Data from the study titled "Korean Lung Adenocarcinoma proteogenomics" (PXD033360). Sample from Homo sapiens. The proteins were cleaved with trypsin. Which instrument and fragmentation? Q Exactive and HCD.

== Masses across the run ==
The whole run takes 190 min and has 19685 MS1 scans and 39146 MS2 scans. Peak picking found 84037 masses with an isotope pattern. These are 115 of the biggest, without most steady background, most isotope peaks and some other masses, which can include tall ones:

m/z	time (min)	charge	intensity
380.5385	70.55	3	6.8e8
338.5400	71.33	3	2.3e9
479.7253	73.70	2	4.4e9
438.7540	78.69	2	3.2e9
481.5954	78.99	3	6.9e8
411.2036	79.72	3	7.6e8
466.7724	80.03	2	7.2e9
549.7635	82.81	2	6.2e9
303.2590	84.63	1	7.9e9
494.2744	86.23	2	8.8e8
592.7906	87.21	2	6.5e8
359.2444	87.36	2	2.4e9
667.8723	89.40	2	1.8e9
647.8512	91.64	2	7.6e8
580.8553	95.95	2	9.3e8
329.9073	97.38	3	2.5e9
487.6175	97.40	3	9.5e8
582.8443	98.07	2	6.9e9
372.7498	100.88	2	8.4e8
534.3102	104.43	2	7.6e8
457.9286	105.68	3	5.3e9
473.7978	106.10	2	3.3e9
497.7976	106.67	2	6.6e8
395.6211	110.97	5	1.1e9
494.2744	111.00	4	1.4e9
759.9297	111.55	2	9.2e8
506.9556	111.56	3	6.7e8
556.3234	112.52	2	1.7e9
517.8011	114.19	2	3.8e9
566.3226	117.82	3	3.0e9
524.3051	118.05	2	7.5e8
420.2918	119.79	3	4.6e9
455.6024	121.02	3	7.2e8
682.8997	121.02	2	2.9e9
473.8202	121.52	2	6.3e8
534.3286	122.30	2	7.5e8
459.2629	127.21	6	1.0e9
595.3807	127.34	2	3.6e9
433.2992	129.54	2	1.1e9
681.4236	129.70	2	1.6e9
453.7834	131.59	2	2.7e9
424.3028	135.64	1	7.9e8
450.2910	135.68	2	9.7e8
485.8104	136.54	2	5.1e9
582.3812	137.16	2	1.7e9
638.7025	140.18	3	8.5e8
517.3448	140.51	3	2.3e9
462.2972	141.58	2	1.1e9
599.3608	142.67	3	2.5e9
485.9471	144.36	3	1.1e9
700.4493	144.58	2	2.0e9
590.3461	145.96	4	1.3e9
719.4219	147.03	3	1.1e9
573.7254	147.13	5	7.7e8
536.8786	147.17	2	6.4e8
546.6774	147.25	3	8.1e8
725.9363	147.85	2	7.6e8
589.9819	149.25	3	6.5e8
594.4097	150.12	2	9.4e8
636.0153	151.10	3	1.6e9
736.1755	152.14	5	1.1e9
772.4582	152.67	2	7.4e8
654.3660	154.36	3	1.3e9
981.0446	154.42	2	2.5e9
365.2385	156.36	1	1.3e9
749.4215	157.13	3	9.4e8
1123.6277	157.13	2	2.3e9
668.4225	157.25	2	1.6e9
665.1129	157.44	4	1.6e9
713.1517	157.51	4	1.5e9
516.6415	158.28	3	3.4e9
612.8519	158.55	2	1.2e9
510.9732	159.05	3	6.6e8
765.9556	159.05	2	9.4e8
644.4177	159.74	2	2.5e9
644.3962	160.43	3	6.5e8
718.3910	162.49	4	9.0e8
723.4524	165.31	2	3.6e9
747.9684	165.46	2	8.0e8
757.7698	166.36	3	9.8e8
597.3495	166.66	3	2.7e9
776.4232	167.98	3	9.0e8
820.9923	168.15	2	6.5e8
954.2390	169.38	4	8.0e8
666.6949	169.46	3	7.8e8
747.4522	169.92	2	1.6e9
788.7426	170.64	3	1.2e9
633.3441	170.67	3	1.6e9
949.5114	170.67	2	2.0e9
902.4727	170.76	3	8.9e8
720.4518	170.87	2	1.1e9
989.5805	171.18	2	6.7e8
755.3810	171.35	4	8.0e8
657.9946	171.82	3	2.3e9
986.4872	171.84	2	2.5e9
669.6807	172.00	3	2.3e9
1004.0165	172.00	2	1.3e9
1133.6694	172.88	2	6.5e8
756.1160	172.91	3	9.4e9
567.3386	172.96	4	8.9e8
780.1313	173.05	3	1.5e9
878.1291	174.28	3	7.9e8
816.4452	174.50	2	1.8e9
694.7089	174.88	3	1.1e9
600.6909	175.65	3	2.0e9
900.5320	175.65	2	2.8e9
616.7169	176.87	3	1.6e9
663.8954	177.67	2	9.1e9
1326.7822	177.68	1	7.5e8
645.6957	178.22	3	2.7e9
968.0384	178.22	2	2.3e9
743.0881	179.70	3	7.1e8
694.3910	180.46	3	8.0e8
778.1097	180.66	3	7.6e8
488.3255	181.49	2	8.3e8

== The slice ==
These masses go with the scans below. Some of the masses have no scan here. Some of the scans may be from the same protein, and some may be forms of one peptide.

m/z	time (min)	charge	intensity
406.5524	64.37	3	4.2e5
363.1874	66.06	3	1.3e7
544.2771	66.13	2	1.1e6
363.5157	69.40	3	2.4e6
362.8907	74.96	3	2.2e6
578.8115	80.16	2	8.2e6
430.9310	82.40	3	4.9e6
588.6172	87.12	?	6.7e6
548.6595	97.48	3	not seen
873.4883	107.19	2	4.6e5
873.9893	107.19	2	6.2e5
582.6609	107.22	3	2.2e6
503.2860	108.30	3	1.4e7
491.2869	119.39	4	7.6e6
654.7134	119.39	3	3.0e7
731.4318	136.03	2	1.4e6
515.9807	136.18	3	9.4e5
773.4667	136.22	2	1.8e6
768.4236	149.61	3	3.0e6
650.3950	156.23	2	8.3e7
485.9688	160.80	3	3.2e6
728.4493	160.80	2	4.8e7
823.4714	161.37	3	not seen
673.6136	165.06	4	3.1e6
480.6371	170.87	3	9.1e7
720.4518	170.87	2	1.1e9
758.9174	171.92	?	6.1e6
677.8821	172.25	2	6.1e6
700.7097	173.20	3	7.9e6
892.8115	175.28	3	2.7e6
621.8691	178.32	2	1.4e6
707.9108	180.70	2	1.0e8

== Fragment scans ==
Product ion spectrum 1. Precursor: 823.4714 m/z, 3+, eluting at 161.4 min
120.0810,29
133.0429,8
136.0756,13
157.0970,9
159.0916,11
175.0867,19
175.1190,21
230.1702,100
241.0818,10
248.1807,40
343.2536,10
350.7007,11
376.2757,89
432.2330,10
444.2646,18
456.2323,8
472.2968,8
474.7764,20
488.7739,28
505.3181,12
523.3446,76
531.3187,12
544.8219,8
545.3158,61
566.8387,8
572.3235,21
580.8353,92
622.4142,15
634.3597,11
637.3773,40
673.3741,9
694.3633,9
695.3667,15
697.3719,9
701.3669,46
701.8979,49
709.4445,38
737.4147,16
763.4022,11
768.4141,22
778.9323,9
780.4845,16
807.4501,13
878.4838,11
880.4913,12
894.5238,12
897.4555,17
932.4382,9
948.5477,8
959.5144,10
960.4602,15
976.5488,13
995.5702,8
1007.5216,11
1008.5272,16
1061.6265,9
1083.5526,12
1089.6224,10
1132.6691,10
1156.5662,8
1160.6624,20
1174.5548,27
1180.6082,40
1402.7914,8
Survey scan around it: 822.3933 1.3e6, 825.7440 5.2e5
Ions assigned: 376.2757 y1; 523.3446 y2; 622.4142 y3; 709.4445 y4; 780.4845 y5; 894.5238 y6; 995.5702 y7; 350.7007 b4^2; 432.2330 b5^2; 976.5488 b6; 488.7739 b6^2; 1089.6224 b7; 545.3158 b7^2; 1160.6624 b8; 580.8353 b8^2; 637.3773 b9^2; 1402.7914 b10; 701.8979 b10^2; 737.4147 b11^2; 959.5144 b6-17; 572.3235 b8-17^2; 778.9323 b12-18^2; 948.5477 a6; 1061.6265 a7; 1132.6691 a8; 120.0810 imm F; 136.0756 imm Y; 230.1702 tag ion
ID: (+229.16)-ARNEYLLALEATNASVFK(+229.16)
Match confidence: confident, 99%
Alternative assignments: none found
Source protein: SLIT-ROBO Rho GTPase-activating protein 2 (SRGAP2, O75044) (or a close relative)
Probably mixed in: (+229.16)-ETFSLAEFC(+57.02)EEEEEEK(+229.16) [z=3] - 505.3181 y2; 634.3597 y3; 694.3633 b4; 763.4022 y4; 807.4501 b5; 878.4838 b6; 1007.5216 b7

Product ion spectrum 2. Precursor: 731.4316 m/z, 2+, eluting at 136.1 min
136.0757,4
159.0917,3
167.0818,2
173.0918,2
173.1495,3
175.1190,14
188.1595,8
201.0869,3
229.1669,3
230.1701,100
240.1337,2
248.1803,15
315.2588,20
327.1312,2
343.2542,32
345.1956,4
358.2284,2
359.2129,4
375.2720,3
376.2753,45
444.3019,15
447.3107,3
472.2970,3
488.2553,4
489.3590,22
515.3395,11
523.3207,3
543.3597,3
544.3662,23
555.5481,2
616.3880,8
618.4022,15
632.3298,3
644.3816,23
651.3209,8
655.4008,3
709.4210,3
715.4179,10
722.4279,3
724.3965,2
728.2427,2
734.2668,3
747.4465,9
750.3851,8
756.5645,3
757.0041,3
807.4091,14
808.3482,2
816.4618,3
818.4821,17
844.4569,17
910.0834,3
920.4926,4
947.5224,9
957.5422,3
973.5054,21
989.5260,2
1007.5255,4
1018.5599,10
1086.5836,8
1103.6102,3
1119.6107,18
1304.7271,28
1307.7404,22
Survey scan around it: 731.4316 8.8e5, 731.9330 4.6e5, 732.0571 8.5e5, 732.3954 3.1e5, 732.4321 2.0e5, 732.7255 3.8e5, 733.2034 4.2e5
Ions assigned: 376.2753 y1; 489.3590 y2; 618.4022 y3; 747.4465 y4; 818.4821 y5; 947.5224 y6; 1018.5599 y7; 1119.6107 y8; 343.2542 b1; 444.3019 b2; 515.3395 b3; 644.3816 b4; 715.4179 b5; 844.4569 b6; 973.5054 b7; 1086.5836 b8; 315.2588 a1; 616.3880 a4; 816.4618 a6; 722.4279 p-18^2; 173.0918 int(TA); 201.0869 int(AE); 230.1701 tag ion
ID: (+229.16)-LTAEAEELK(+229.16)
Match confidence: confident, 99%
Alternative assignments: none found
Source protein: Sterol O-acyltransferase 1 (SOAT1, P35610)

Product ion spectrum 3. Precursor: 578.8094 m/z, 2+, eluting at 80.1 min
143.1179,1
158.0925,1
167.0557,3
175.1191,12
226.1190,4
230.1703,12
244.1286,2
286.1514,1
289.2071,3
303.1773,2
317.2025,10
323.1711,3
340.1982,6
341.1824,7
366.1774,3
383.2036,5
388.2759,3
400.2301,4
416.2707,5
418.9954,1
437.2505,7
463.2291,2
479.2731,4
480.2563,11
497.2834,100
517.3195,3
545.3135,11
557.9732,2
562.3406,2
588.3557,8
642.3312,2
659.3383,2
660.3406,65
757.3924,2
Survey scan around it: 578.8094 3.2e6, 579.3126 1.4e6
Ions assigned: 175.1191 y1; 303.1773 y2; 400.2301 y3; 497.2834 y4; 317.2025 b1; 416.2707 b2; 545.3135 b3; 660.3406 b4; 757.3924 b5; 158.0925 y1-17; 286.1514 y2-17; 383.2036 y3-17; 479.2731 y4-18; 480.2563 y4-17; 642.3312 b4-18; 289.2071 a1; 388.2759 a2; 517.3195 a3; 226.1190 int(PQ); 323.1711 int(PPQ); 230.1703 tag ion
ID: (+229.16)-SVEDPPQR
Match confidence: confident, 99%
Alternative assignments: none found
Source protein: Electron transfer flavoprotein subunit beta (ETFB, P38117)

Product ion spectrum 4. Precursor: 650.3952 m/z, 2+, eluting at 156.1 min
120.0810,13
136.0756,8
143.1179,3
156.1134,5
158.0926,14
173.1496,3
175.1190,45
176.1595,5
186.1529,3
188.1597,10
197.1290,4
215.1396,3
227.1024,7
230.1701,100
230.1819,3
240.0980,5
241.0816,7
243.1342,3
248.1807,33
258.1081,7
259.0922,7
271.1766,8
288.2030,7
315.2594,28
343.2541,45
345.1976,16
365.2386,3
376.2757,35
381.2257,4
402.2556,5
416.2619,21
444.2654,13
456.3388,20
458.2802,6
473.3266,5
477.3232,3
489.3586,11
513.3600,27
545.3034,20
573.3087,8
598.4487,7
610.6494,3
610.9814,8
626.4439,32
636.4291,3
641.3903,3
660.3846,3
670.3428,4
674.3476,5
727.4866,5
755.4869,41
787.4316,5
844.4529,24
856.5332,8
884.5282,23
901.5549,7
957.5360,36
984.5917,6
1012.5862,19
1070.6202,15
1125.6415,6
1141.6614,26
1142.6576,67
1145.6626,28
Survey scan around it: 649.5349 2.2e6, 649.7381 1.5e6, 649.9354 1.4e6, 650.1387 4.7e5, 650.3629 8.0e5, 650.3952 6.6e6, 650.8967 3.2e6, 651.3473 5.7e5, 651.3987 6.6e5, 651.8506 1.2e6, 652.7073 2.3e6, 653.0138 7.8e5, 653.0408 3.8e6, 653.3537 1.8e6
Ions assigned: 175.1190 y1; 288.2030 y2; 416.2619 y3; 545.3034 y4; 674.3476 y5; 787.4316 y6; 844.4529 y7; 957.5360 y8; 343.2541 b1; 456.3388 b2; 513.3600 b3; 626.4439 b4; 755.4869 b5; 884.5282 b6; 1012.5862 b7; 158.0926 y1-17; 271.1766 y2-17; 315.2594 a1; 598.4487 a4; 727.4866 a5; 856.5332 a6; 984.5917 a7; 641.3903 p-18^2; 215.1396 int(LE-28); 240.0980 int(EQ-18); 241.0816 int(EE-18); 243.1342 int(LE); 258.1081 int(EQ); 259.0922 int(EE); 230.1701 tag ion
ID: (+229.16)-LLGLEEQLR
Match confidence: confident, 99%
Alternative assignments: none found
Source protein: Protein ITPRID2 (ITPRID2, P28290)

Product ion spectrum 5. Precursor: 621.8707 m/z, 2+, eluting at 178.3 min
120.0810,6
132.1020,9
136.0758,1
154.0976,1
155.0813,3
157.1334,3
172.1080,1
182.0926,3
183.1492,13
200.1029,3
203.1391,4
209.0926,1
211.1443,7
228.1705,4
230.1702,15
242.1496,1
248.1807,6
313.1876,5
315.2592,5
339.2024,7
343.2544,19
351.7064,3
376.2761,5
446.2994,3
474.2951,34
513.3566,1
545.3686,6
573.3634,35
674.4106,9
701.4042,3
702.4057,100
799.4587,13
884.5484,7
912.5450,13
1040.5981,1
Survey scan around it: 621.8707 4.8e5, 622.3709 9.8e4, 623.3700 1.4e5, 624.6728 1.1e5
Ions assigned: 132.1020 y1; 203.1391 y2; 343.2544 b1; 474.2951 b2; 573.3634 b3; 702.4057 b4; 799.4587 b5; 912.5450 b6; 1040.5981 b7; 313.1876 y3-18; 315.2592 a1; 446.2994 a2; 545.3686 a3; 674.4106 a4; 884.5484 a6; 172.1080 int(QA-28); 183.1492 int(PL-28); 200.1029 int(QA); 211.1443 int(PL); 242.1496 int(LQ); 339.2024 int(PLQ); 230.1702 tag ion
ID: (+229.16)-LMVEPLQAI
Match confidence: confident, 99%
Alternative assignments: none found
Source protein: Cullin-2 (CUL2, Q13617)

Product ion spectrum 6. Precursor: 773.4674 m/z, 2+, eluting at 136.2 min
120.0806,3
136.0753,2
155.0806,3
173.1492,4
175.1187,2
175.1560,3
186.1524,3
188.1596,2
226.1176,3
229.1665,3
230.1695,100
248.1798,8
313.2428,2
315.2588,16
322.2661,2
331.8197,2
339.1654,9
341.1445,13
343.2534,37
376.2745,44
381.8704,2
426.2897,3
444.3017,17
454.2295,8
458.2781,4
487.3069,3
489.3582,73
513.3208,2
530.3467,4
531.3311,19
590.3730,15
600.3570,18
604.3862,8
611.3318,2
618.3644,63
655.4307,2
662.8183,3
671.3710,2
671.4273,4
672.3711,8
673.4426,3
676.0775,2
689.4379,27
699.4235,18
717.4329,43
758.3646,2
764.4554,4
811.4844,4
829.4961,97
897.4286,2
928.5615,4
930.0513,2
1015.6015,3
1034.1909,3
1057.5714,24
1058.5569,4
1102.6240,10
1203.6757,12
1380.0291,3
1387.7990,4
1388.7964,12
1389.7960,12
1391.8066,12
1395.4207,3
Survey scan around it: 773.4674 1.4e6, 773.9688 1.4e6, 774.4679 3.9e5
Ions assigned: 376.2745 y1; 489.3582 y2; 604.3862 y3; 829.4961 y6; 928.5615 y7; 1015.6015 y8; 1102.6240 y9; 1203.6757 y10; 343.2534 b1; 444.3017 b2; 531.3311 b3; 618.3644 b4; 717.4329 b5; 1057.5714 b9; 811.4844 y6-18; 426.2897 b2-18; 513.3208 b3-18; 600.3570 b4-18; 699.4235 b5-18; 315.2588 a1; 590.3730 a4; 689.4379 a5; 764.4554 p-18^2; 155.0806 int(PG); 226.1176 int(PGA); 341.1445 int(PGAD); 454.2295 int(PGADI); 230.1695 tag ion
ID: (+229.16)-LTSSVPGADIK(+229.16)
Match confidence: confident, 99%
Alternative assignments: none found
Source protein: IQ motif and SEC7 domain-containing protein 1 (IQSEC1, Q6DN90)

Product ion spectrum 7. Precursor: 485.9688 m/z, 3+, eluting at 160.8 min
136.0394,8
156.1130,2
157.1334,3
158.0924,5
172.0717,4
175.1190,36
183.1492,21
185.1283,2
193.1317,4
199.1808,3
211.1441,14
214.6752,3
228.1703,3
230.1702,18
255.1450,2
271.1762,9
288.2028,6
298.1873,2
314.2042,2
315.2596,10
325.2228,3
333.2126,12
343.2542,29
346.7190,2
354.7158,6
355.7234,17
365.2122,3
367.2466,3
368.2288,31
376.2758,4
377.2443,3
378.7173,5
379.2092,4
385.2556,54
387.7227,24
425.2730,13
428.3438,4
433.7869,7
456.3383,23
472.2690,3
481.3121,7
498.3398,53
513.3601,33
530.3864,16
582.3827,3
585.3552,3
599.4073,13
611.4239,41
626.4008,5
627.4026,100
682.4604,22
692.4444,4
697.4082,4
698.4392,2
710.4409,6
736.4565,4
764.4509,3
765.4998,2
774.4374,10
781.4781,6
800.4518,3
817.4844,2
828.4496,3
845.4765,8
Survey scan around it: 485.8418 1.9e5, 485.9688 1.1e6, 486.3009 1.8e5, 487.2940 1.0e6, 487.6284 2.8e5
Ions assigned: 175.1190 y1; 288.2028 y2; 385.2556 y3; 193.1317 y3^2; 498.3398 y4; 611.4239 y5; 682.4604 y6; 472.2690 y8^2; 343.2542 b1; 456.3383 b2; 513.3601 b3; 627.4026 b4; 774.4374 b5; 845.4765 b6; 158.0924 y1-17; 271.1762 y2-17; 367.2466 y3-18; 368.2288 y3-17; 481.3121 y4-17; 765.4998 y7-64; 710.4409 b5-64; 781.4781 b6-64; 828.4496 b6-17; 315.2596 a1; 428.3438 a2; 599.4073 a4; 817.4844 a6; 157.1334 int(AL-28); 172.0717 int(GN); 183.1492 int(LP-28); 185.1283 int(AL); 211.1441 int(LP); 230.1702 tag ion
ID: (+229.16)-LIGNM(+15.99)ALLPIR
Match confidence: confident, 99%
Alternative assignments: none found
Source protein: Actin-related protein 2/3 complex subunit 3 (ARPC3, O15145)

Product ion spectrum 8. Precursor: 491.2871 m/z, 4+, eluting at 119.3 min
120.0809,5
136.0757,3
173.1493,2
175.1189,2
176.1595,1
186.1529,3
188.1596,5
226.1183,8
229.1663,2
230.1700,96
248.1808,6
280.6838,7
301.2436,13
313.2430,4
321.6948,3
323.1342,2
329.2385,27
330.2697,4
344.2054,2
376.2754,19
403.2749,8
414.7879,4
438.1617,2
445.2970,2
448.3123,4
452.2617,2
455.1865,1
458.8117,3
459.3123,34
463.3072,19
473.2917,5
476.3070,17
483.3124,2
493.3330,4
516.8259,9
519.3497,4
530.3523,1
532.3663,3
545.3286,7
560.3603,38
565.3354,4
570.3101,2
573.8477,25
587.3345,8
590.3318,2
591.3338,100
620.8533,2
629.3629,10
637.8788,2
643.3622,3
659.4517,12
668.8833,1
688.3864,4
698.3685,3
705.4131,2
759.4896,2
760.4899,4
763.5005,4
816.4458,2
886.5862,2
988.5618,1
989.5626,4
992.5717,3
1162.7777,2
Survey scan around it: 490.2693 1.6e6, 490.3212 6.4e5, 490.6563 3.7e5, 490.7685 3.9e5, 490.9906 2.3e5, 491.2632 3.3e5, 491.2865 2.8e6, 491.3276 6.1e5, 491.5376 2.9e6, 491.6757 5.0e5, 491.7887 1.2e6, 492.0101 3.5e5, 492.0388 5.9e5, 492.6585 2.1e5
Ions assigned: 376.2754 y1; 463.3072 y2; 560.3603 y3; 280.6838 y3^2; 459.3123 y4^2; 516.8259 y5^2; 573.8477 y6^2; 637.8788 y7^2; 329.2385 b1; 476.3070 b2; 591.3338 b3; 688.3864 b4; 816.4458 b5; 445.2970 y2-18; 565.3354 y6-17^2; 629.3629 y7-17^2; 301.2436 a1; 448.3123 a2; 226.1183 int(PQ); 455.1865 int(DPQN); 473.2917 int(DK(+229.16)); 587.3345 int(NDK(+229.16)); 120.0809 imm F; 230.1700 tag ion
ID: (+229.16)-VFDPQNDK(+229.16)PSK(+229.16)
Match confidence: confident, 99%
Alternative assignments: none found
Source protein: Actin-related protein 2/3 complex subunit 3 (ARPC3, O15145)

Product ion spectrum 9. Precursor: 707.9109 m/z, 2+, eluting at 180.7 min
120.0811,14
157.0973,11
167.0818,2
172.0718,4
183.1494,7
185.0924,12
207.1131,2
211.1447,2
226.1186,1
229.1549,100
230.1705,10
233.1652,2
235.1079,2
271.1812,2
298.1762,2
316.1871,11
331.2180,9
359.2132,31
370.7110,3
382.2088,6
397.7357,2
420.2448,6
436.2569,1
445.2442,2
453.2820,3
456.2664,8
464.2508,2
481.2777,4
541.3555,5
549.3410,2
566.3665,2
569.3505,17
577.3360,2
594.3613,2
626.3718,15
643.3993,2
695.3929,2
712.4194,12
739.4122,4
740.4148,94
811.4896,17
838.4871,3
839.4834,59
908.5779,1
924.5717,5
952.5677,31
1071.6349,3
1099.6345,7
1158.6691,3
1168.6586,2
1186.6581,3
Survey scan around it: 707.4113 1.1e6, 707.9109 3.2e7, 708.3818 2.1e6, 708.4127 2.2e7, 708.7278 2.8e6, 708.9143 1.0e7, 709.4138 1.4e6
Ions assigned: 229.1549 y2; 316.1871 y3; 359.2132 b1; 456.2664 b2; 569.3505 b3; 626.3718 b4; 740.4148 b5; 839.4834 b6; 952.5677 b7; 1099.6345 b8; 1186.6581 b9; 211.1447 y2-18; 298.1762 y3-18; 445.2442 y4-18; 1168.6586 b9-18; 331.2180 a1; 541.3555 a3; 712.4194 a5; 811.4896 a6; 924.5717 a7; 1071.6349 a8; 1158.6691 a9; 157.0973 int(SP-28); 167.0818 int(SP-18); 172.0718 int(GN); 185.0924 int(SP); 207.1131 int(FS-28); 235.1079 int(FS); 382.2088 int(PLGN); 481.2777 int(PLGNV); 594.3613 int(PLGNVL); 120.0811 imm F; 230.1705 tag ion
ID: (+229.16)-EPLGNVLFSPI
Match confidence: confident, 99%
Alternative assignments: none found
Source protein: Serpin B5 (SERPINB5, P36952)

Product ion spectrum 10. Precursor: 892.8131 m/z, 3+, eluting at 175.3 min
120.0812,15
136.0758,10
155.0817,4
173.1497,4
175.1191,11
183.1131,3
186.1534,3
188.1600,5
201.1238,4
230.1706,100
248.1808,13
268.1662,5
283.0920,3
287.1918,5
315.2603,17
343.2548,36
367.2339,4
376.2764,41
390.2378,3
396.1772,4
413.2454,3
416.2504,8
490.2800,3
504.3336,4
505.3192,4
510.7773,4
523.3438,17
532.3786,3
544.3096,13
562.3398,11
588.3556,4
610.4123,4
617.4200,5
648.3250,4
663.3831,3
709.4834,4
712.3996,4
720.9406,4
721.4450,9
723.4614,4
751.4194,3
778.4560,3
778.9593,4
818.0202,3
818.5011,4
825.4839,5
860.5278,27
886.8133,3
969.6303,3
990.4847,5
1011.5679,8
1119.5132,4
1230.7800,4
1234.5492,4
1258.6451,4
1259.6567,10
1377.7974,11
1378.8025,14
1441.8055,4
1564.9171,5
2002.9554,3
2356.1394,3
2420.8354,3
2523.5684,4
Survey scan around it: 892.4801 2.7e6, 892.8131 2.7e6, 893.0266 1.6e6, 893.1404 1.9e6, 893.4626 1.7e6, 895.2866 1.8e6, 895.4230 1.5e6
Ions assigned: 376.2764 y1; 523.3438 y2; 723.4614 y4; 720.9406 y10^2; 778.4560 y11^2; 287.1918 b1; 648.3250 b4; 990.4847 b7; 1119.5132 b8; 1234.5492 b9; 390.2378 a2; 120.0812 imm F; 230.1706 tag ion; 721.4450 y10^2+i; 778.9593 y11^2+i
ID: (+229.16)-GMTENEVEDRLTSFITVFK(+229.16) selected as M+2
Match confidence: probable, 90%
Alternative assignments: none found
Source protein: Cullin-2 (CUL2, Q13617)

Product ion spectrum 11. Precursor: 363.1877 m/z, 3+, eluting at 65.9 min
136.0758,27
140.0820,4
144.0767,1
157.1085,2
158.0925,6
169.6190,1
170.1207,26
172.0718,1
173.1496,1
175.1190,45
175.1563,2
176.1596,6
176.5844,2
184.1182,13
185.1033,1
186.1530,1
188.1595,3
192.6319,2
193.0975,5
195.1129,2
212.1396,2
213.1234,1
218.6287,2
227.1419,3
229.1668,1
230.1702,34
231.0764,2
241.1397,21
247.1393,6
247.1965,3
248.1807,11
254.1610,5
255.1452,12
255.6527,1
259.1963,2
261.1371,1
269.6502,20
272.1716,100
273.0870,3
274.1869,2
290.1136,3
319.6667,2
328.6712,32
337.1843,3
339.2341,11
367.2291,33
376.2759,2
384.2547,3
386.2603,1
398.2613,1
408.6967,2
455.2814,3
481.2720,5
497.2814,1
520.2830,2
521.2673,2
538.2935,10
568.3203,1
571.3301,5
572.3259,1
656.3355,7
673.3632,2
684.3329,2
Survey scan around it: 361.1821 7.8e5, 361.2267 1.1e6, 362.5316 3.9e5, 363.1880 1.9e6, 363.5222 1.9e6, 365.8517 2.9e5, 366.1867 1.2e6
Ions assigned: 175.1190 y1; 272.1716 y2; 367.2291 b1; 184.1182 b1^2; 481.2720 b2; 241.1397 b2^2; 538.2935 b3; 269.6502 b3^2; 408.6967 b5^2; 157.1085 y1-18; 158.0925 y1-17; 254.1610 y2-18; 255.1452 y2-17; 520.2830 b3-18; 521.2673 b3-17; 261.1371 b3-17^2; 684.3329 b4-17; 339.2341 a1; 144.0767 int(NG-28); 172.0718 int(NG); 136.0758 imm Y; 230.1702 tag ion
ID: (+229.16)-HNGYDPR
Match confidence: probable, 85%
Alternative assignments: none found
Source protein: Creatine kinase S-type, mitochondrial (CKMT2, P17540) (or a close relative)

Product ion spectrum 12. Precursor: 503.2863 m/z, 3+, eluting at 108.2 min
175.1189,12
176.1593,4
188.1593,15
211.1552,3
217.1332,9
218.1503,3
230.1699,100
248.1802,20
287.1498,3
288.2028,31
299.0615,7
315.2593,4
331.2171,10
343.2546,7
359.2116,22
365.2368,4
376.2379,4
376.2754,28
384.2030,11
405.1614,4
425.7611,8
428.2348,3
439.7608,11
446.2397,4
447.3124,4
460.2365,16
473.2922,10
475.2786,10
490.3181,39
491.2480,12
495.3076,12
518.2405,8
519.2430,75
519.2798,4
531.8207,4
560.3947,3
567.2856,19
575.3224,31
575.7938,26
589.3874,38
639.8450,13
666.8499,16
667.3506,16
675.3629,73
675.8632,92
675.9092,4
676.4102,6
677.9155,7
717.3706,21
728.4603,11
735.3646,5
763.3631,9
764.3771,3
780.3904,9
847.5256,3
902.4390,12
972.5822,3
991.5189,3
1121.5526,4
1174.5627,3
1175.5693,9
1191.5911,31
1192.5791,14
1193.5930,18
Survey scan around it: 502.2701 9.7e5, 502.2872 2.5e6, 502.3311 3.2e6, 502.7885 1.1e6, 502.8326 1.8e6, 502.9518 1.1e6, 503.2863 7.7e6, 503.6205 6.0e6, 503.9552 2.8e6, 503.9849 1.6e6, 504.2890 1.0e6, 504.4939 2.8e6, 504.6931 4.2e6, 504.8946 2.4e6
Ions assigned: 376.2754 y1; 490.3181 y2; 589.3874 y3; 495.3076 y6^2; 575.3224 y7^2; 359.2116 b1; 519.2430 b2; 763.3631 b4; 460.2365 b5^2; 473.2922 y2-17; 728.4603 y4-17; 972.5822 y6-17; 902.4390 b5-17; 331.2171 a1; 491.2480 a2; 735.3646 a4; 405.1614 int(C(+57.02)PF); 230.1699 tag ion
ID: (+229.16)-EC(+57.02)PFRVNK(+229.16)
Match confidence: confident, 99%
Alternative assignments: none found
Source protein: Serpin B5 (SERPINB5, P36952)

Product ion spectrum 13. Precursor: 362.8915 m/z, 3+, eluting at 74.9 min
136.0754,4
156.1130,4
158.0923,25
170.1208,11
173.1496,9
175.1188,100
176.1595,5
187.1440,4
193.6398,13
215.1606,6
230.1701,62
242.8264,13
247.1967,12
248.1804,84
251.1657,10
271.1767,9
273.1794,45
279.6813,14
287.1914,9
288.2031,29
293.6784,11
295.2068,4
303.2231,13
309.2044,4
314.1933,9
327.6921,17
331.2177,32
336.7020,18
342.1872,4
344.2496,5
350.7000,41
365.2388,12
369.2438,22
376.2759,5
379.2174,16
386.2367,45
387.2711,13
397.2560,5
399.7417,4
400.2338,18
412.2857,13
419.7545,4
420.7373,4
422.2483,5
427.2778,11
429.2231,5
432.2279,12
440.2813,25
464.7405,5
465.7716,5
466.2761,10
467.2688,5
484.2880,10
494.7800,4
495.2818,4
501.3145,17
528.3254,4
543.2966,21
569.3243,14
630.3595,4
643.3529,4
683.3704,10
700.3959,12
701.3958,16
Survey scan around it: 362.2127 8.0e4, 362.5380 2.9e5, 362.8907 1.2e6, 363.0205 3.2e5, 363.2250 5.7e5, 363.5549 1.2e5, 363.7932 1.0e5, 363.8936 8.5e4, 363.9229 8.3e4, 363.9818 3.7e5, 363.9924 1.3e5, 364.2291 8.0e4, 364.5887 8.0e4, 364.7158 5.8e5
Ions assigned: 175.1188 y1; 288.2031 y2; 387.2711 y3; 501.3145 y4; 630.3595 y5; 701.3958 y6; 193.6398 b1^2; 293.6784 b3^2; 700.3959 b4; 350.7000 b4^2; 400.2338 b5^2; 158.0923 y1-17; 271.1767 y2-17; 484.2880 y4-17; 440.2813 b2-17; 569.3243 b3-17; 683.3704 b4-17; 342.1872 b4-17^2; 230.1701 tag ion
ID: (+229.16)-RAENVLR
Match confidence: confident, 99%
Alternative assignments: none found
Source protein: Ras GTPase-activating protein nGAP (RASAL2, Q9UJF2)

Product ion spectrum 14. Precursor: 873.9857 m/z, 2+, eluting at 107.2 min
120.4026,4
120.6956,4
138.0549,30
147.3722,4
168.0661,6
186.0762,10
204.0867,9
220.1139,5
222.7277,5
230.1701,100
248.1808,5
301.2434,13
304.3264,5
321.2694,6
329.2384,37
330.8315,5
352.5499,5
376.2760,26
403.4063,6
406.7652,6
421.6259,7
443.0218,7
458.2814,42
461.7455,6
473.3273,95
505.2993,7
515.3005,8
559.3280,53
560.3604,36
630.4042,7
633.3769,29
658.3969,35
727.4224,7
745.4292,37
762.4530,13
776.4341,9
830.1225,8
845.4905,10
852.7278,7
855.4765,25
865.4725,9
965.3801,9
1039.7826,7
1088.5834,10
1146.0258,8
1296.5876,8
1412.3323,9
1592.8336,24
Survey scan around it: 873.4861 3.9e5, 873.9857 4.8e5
Ions assigned: 376.2760 y1; 473.3273 y2; 560.3604 y3; 776.4341 y5; 1088.5834 y8; 329.2384 b1; 458.2814 b2; 559.3280 b3; 658.3969 b4; 745.4292 b5; 727.4224 b5-18; 855.4765 b6-18; 301.2434 a1; 630.4042 a4; 230.1701 tag ion
ID: (+229.16)-VETVSQPSESPK(+229.16) selected as M+1
Match confidence: confident, 99%
Alternative assignments: none found
Source protein: Protein SCAF11 (SCAF11, Q99590)

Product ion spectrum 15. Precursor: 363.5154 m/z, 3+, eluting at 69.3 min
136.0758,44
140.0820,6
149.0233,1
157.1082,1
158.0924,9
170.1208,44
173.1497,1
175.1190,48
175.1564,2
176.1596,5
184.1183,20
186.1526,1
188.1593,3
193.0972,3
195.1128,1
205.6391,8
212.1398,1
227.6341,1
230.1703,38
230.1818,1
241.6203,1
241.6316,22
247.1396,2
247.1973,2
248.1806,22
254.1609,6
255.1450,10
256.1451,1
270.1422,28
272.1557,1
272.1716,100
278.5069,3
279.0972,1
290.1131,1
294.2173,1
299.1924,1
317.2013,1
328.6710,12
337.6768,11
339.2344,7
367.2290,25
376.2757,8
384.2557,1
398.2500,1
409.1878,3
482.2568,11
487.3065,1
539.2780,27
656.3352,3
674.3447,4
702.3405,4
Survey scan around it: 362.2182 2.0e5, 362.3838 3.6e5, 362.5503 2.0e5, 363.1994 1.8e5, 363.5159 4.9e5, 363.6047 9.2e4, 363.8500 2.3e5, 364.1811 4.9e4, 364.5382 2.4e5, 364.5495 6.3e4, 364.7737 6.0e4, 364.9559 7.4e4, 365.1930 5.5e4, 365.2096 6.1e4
Relative to scan 11, the neutral mass is about 0.98 Da heavier. The peaks in common include that scan's b1, b1^2, y1 and y2. Moved by the same mass, divided by the ion's charge: scan 11's b2 to 482.2568, b2^2 to 241.6316, b3 to 539.2780, b3^2 to 270.1422, b5^2 to 409.1878.
Ions assigned: 175.1190 y1; 272.1716 y2; 367.2290 b1; 184.1183 b1^2; 482.2568 b2; 241.6316 b2^2; 539.2780 b3; 270.1422 b3^2; 702.3405 b4; 409.1878 b5^2; 157.1082 y1-18; 158.0924 y1-17; 254.1609 y2-18; 255.1450 y2-17; 339.2344 a1; 674.3447 a4; 279.0972 int(YD); 136.0758 imm Y; 230.1703 tag ion
ID: (+229.16)-HN(+0.98)GYDPR
Match confidence: confident, 98%
Alternative assignments: none found
Source protein: Creatine kinase S-type, mitochondrial (CKMT2, P17540) (or a close relative)

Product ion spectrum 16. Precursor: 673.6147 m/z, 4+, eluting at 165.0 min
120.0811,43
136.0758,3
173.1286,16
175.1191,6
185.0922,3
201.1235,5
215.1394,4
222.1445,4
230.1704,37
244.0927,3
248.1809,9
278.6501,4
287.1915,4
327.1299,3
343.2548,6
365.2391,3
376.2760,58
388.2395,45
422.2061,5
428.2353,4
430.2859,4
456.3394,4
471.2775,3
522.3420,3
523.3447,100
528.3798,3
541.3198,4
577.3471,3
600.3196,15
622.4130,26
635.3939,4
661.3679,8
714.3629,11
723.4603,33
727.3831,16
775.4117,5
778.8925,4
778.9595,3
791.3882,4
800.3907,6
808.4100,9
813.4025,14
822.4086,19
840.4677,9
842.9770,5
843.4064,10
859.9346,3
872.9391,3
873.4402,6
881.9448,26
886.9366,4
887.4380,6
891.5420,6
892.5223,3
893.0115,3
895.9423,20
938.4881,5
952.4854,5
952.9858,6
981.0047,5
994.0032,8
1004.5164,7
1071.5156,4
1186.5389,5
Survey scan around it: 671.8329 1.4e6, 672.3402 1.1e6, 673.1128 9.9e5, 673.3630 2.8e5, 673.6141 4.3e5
Ions assigned: 376.2760 y1; 523.3447 y2; 622.4130 y3; 723.4603 y4; 842.9770 y12^2; 287.1915 b1; 577.3471 y8-18^2; 471.2775 b3-64; 600.3196 b4-64; 714.3629 b5-64; 843.4064 b6-64; 1071.5156 b8-64; 1186.5389 b9-64; 120.0811 imm F; 230.1704 tag ion
ID: (+229.16)-GM(+15.99)TENEVEDRLTSFITVFK(+229.16) selected as M+1
Match confidence: likely, 70%
Alternative assignments: none found
Source protein: Cullin-2 (CUL2, Q13617), if the peptide is right

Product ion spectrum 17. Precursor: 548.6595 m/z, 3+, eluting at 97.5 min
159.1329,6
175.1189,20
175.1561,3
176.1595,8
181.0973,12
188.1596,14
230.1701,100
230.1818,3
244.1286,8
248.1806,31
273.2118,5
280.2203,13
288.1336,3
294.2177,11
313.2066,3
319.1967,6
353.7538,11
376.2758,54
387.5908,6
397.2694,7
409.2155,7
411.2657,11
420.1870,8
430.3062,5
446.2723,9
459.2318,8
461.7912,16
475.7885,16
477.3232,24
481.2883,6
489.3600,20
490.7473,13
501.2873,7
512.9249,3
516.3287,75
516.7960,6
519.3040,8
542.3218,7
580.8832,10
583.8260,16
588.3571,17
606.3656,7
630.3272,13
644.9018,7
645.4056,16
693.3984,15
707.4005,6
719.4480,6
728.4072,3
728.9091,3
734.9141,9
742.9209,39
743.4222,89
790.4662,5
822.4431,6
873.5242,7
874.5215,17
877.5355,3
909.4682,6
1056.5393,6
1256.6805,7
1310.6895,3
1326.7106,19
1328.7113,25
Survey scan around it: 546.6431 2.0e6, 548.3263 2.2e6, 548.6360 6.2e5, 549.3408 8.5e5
Ions assigned: 376.2758 y1; 477.3232 y2; 606.3656 y3; 693.3984 y4; 822.4431 y5; 909.4682 y6; 1056.5393 y7; 294.2177 b1^2; 411.2657 b3^2; 475.7885 b4^2; 519.3040 b5^2; 583.8260 b6^2; 588.3571 y3-18; 542.3218 p-18^3; 230.1701 tag ion
ID: (+229.16)-K(+229.16)FSESETK(+229.16) selected as M+1
Match confidence: confident, 99%
Alternative assignments: none found
Source protein: Serpin B5 (SERPINB5, P36952)

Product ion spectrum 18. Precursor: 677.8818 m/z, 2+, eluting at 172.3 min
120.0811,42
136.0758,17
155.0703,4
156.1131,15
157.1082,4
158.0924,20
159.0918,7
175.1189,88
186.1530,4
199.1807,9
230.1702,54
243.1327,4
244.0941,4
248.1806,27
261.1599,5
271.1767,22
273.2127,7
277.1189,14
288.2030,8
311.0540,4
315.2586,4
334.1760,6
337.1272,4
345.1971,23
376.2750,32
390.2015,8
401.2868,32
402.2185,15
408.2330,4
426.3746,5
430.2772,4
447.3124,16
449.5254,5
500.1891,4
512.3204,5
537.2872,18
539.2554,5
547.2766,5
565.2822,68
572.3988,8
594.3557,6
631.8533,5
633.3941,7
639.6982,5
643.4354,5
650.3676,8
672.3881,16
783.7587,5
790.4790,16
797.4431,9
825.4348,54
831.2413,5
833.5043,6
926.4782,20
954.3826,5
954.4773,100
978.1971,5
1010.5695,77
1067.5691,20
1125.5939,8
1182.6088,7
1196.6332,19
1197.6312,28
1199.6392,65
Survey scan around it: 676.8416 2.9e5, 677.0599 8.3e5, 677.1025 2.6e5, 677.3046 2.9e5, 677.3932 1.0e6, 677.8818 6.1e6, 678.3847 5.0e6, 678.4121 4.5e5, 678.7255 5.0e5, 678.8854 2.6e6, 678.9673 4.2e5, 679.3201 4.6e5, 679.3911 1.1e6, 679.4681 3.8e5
Ions assigned: 175.1189 y1; 288.2030 y2; 401.2868 y3; 790.4790 y6; 1010.5695 y8; 345.1971 b1; 402.2185 b2; 565.2822 b3; 825.4348 b5; 954.4773 b6; 1067.5691 b7; 157.1082 y1-18; 158.0924 y1-17; 271.1767 y2-17; 512.3204 y4-18; 547.2766 b3-18; 537.2872 a3; 797.4431 a5; 926.4782 a6; 243.1327 int(Q(+0.98)L); 261.1599 int(LF); 277.1189 int(FQ(+0.98)); 334.1760 int(GYL); 390.2015 int(LFQ(+0.98)); 120.0811 imm F; 136.0758 imm Y; 230.1702 tag ion
ID: (+229.16)-DGYLFQ(+0.98)LLR
Match confidence: confident, 99%
Alternative assignments: none found
Source protein: Histidine-rich glycoprotein (HRG, P04196)

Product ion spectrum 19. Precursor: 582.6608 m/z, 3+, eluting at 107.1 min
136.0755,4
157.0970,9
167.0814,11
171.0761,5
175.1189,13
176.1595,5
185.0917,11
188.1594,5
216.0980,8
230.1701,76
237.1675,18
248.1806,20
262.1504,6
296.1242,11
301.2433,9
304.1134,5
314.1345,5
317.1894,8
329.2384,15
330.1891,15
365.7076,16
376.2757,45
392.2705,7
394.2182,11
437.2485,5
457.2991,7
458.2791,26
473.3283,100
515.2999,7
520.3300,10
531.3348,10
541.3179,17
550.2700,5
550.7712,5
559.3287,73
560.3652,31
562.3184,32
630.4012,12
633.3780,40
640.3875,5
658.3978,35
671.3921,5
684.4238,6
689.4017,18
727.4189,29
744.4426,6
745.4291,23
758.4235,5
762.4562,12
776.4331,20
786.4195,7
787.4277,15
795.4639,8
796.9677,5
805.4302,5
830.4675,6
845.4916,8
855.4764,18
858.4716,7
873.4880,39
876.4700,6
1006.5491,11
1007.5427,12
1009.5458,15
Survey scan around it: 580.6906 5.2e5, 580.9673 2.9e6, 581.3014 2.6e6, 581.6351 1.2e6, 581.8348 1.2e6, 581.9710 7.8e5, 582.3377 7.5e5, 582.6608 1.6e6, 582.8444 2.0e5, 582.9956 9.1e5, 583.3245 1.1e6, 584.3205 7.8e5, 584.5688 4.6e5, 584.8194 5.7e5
Ions assigned: 376.2757 y1; 473.3283 y2; 237.1675 y2^2; 560.3652 y3; 689.4017 y4; 776.4331 y5; 437.2485 y6^2; 329.2384 b1; 458.2791 b2; 559.3287 b3; 658.3978 b4; 745.4291 b5; 873.4880 b6; 671.3921 y4-18; 758.4235 y5-18; 541.3179 b3-18; 640.3875 b4-18; 727.4189 b5-18; 855.4764 b6-18; 301.2433 a1; 531.3348 a3; 630.4012 a4; 845.4916 a6; 157.0970 int(PS-28); 167.0814 int(PS-18); 185.0917 int(PS); 216.0980 int(SQ); 296.1242 int(PSE-18); 304.1134 int(SES); 314.1345 int(PSE); 230.1701 tag ion
ID: (+229.16)-VETVSQPSESPK(+229.16)
Match confidence: confident, 99%
Alternative assignments: none found
Source protein: Protein SCAF11 (SCAF11, Q99590)

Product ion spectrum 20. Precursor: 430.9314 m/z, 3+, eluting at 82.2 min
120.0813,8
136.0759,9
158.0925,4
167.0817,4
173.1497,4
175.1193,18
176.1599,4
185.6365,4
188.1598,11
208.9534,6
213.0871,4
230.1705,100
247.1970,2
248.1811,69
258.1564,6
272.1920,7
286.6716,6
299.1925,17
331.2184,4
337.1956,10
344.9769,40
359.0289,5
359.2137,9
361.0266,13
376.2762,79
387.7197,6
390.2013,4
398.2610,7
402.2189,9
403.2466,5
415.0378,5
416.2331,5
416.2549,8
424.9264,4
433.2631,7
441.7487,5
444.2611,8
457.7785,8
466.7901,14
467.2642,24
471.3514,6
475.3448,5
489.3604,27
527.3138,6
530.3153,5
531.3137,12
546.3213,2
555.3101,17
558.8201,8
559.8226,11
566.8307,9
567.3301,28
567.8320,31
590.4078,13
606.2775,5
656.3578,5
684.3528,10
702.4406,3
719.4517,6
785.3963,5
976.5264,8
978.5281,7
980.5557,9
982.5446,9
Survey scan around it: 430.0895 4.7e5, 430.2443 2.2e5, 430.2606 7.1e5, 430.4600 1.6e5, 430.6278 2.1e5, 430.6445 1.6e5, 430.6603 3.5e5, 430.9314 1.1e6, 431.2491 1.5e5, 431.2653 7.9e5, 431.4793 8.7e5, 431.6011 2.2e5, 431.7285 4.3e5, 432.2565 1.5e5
Ions assigned: 376.2762 y1; 489.3604 y2; 590.4078 y3; 719.4517 y4; 466.7901 y6^2; 359.2137 b1; 416.2331 b2; 286.6716 b3^2; 471.3514 y2-18; 555.3101 b3-17; 684.3528 b4-17; 785.3963 b5-17; 331.2184 a1; 424.9264 p-18^3; 230.1705 tag ion
ID: (+229.16)-EGRETLK(+229.16)
Match confidence: probable, 95%
Alternative assignments: none found
Source protein: Torsin-1A-interacting protein 2 (TOR1AIP2, Q8NFQ8)

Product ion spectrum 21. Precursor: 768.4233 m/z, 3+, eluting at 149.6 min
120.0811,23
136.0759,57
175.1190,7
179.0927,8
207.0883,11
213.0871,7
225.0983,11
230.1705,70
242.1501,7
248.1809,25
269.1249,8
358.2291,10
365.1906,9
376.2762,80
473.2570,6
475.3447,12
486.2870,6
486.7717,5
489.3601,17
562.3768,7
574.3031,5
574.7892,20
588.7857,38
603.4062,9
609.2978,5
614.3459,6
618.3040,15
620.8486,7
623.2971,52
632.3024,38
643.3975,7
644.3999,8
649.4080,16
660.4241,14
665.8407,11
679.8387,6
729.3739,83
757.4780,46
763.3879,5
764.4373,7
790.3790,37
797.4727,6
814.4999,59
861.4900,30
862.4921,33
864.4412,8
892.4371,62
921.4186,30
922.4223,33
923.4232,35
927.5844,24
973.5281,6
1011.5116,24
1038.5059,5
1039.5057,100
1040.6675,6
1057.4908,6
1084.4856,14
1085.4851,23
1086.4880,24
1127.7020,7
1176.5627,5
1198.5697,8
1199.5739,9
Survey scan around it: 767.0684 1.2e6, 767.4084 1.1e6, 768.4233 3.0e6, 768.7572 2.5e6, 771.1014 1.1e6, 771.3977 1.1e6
Ions assigned: 376.2762 y1; 489.3601 y2; 603.4062 y3; 660.4241 y4; 757.4780 y5; 814.4999 y6; 927.5844 y7; 1040.6675 y8; 1127.7020 y9; 973.5281 y15^2; 358.2291 b1; 486.2870 b2; 614.3459 b3; 729.3739 b4; 892.4371 b5; 1039.5057 b6; 1176.5627 b7; 588.7857 b7^2; 632.3024 b8^2; 643.3975 y4-17; 797.4727 y6-17; 623.2971 b8-18^2; 679.8387 b9-18^2; 864.4412 a5; 1011.5116 a6; 207.0883 int(HS-18); 225.0983 int(HS); 269.1249 int(PGN); 120.0811 imm F; 136.0759 imm Y; 230.1705 tag ion
ID: (+229.16)-QQQDYFHSILGPGNIK(+229.16)
Match confidence: confident, 99%
Alternative assignments: none found
Source protein: Ubiquitin carboxyl-terminal hydrolase 8 (USP8, P40818)

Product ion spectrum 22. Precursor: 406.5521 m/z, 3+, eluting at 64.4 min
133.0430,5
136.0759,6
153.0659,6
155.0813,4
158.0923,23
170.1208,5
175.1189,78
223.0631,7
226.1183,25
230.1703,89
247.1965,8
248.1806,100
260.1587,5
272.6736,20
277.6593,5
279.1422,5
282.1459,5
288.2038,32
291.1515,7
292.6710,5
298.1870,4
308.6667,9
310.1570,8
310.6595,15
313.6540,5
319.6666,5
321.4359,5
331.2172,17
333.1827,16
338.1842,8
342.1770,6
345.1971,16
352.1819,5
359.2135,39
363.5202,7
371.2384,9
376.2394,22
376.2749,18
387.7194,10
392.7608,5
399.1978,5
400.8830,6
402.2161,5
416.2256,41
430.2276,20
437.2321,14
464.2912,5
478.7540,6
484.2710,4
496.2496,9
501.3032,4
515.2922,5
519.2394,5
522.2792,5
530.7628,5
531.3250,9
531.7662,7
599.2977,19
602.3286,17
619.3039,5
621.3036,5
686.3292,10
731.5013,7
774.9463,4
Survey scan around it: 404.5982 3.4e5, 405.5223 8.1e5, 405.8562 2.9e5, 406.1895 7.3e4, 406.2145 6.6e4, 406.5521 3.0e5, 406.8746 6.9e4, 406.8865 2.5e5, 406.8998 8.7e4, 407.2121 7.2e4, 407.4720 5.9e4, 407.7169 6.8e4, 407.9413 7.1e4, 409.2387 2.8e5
Ions assigned: 175.1189 y1; 416.2256 y4; 515.2922 y5; 602.3286 y6; 437.2321 y8^2; 345.1971 b1; 501.3032 b2; 308.6667 b3^2; 352.1819 b4^2; 430.2276 b6^2; 478.7540 b7^2; 158.0923 y1-17; 342.1770 y3-17; 399.1978 y4-17; 484.2710 b2-17; 599.2977 b3-17; 686.3292 b4-17; 230.1703 tag ion
ID: (+229.16)-DRN(+0.98)SVGPSR
Match confidence: confident, 99%
Alternative assignments: none found
Source protein: DnaJ homolog subfamily B member 4 (DNAJB4, Q9UDY4)

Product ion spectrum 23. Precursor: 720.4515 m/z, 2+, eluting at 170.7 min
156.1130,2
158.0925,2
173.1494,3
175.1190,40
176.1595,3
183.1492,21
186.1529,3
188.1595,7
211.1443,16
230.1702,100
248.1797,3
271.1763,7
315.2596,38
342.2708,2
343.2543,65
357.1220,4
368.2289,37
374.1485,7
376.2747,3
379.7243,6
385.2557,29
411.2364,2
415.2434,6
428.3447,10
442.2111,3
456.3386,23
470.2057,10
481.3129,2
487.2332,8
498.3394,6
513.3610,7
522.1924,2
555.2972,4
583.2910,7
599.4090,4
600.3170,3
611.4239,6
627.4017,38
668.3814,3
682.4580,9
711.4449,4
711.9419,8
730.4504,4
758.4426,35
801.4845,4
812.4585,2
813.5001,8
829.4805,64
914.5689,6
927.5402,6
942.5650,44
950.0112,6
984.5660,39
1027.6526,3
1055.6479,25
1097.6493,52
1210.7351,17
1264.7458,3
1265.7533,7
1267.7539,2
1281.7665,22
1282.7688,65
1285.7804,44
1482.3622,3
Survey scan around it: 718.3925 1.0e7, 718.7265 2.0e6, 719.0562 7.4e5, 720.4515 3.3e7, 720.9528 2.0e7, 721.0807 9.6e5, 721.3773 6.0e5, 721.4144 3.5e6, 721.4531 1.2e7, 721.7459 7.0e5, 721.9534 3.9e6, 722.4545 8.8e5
Against scan 7, this peptide measures about 16.00 Da lighter. The peaks in common include scan 7's b2, b3, b4, y1, y3, y4, y5 and y6. Shifted by that mass: scan 7's b5 to 758.4426, b6 to 829.4805.
Ions assigned: 175.1190 y1; 385.2557 y3; 498.3394 y4; 611.4239 y5; 682.4580 y6; 813.5001 y7; 927.5402 y8; 984.5660 y9; 1097.6493 y10; 343.2543 b1; 456.3386 b2; 513.3610 b3; 627.4017 b4; 758.4426 b5; 829.4805 b6; 942.5650 b7; 1055.6479 b8; 158.0925 y1-17; 271.1763 y2-17; 368.2289 y3-17; 481.3129 y4-17; 812.4585 b6-17; 315.2596 a1; 428.3447 a2; 599.4090 a4; 730.4504 a5; 801.4845 a6; 914.5689 a7; 1027.6526 a8; 711.4449 p-18^2; 711.9419 p-17^2; 183.1492 int(LP-28); 211.1443 int(LP); 374.1485 int(GNMA); 230.1702 tag ion
ID: (+229.16)-LIGNMALLPIR
Match confidence: confident, 99%
Alternative assignments: none found
Source protein: Actin-related protein 2/3 complex subunit 3 (ARPC3, O15145)

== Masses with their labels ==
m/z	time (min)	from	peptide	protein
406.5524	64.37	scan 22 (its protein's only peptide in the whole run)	(+229.16)-DRN(+0.98)SVGPSR	DNAJB4 (rests on one peptide)
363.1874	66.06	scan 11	(+229.16)-HNGYDPR	CKMT2 (or a close relative)
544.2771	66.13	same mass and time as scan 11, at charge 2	(+229.16)-HNGYDPR	CKMT2 (or a close relative)
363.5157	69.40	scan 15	(+229.16)-HN(+0.98)GYDPR	CKMT2 (or a close relative)
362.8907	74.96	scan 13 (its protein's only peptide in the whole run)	(+229.16)-RAENVLR	RASAL2 (rests on one peptide)
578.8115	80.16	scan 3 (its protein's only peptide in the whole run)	(+229.16)-SVEDPPQR	ETFB (rests on one peptide)
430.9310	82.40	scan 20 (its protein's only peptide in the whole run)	(+229.16)-EGRETLK(+229.16)	TOR1AIP2 (rests on one peptide)
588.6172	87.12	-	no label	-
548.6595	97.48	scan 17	(+229.16)-K(+229.16)FSESETK(+229.16) selected as M+1	SERPINB5
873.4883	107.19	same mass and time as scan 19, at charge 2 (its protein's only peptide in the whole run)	(+229.16)-VETVSQPSESPK(+229.16)	SCAF11 (rests on one peptide)
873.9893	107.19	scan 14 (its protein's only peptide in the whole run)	(+229.16)-VETVSQPSESPK(+229.16) selected as M+1	SCAF11 (rests on one peptide)
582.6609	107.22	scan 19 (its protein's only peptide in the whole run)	(+229.16)-VETVSQPSESPK(+229.16)	SCAF11 (rests on one peptide)
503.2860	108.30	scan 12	(+229.16)-EC(+57.02)PFRVNK(+229.16)	SERPINB5
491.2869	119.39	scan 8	(+229.16)-VFDPQNDK(+229.16)PSK(+229.16)	ARPC3
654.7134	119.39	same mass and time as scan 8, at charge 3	(+229.16)-VFDPQNDK(+229.16)PSK(+229.16)	ARPC3
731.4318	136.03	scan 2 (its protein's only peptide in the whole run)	(+229.16)-LTAEAEELK(+229.16)	SOAT1 (rests on one peptide)
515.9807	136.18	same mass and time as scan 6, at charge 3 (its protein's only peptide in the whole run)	(+229.16)-LTSSVPGADIK(+229.16)	IQSEC1 (rests on one peptide)
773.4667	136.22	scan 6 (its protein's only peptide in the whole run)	(+229.16)-LTSSVPGADIK(+229.16)	IQSEC1 (rests on one peptide)
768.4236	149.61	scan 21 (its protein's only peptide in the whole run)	(+229.16)-QQQDYFHSILGPGNIK(+229.16)	USP8 (rests on one peptide)
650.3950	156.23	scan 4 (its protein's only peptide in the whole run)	(+229.16)-LLGLEEQLR	ITPRID2 (rests on one peptide)
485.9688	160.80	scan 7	(+229.16)-LIGNM(+15.99)ALLPIR	ARPC3
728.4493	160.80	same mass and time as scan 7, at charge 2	(+229.16)-LIGNM(+15.99)ALLPIR	ARPC3
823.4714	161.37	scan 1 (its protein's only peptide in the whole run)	(+229.16)-ARNEYLLALEATNASVFK(+229.16)	SRGAP2 (or a close relative) (rests on one peptide)
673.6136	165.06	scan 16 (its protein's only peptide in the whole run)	(+229.16)-GM(+15.99)TENEVEDRLTSFITVFK(+229.16) selected as M+1 (uncertain)	CUL2, if the peptide is right (rests on one peptide)
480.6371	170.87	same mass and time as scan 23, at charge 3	(+229.16)-LIGNMALLPIR	ARPC3
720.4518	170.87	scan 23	(+229.16)-LIGNMALLPIR	ARPC3
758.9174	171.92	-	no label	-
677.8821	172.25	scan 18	(+229.16)-DGYLFQ(+0.98)LLR	HRG
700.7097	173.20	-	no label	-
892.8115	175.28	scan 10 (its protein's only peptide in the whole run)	(+229.16)-GMTENEVEDRLTSFITVFK(+229.16) selected as M+2	CUL2 (rests on one peptide)
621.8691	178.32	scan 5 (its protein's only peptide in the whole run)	(+229.16)-LMVEPLQAI	CUL2 (rests on one peptide)
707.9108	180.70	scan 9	(+229.16)-EPLGNVLFSPI	SERPINB5

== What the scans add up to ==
- Scans 5 and 10: 2 peptides of Cullin-2 (CUL2, Q13617). These scans cover residues 150-158 and 405-423 of its 745 residues. Scan 16 may belong here too.
- Scans 7, 8 and 23: 2 peptides of Actin-related protein 2/3 complex subunit 3 (ARPC3, O15145). These scans cover residues 15-25 and 148-158 of its 178 residues.
- Scans 9, 12 and 17: 3 peptides of Serpin B5 (SERPINB5, P36952). These scans cover residues 23-33 and 174-189 of its 375 residues.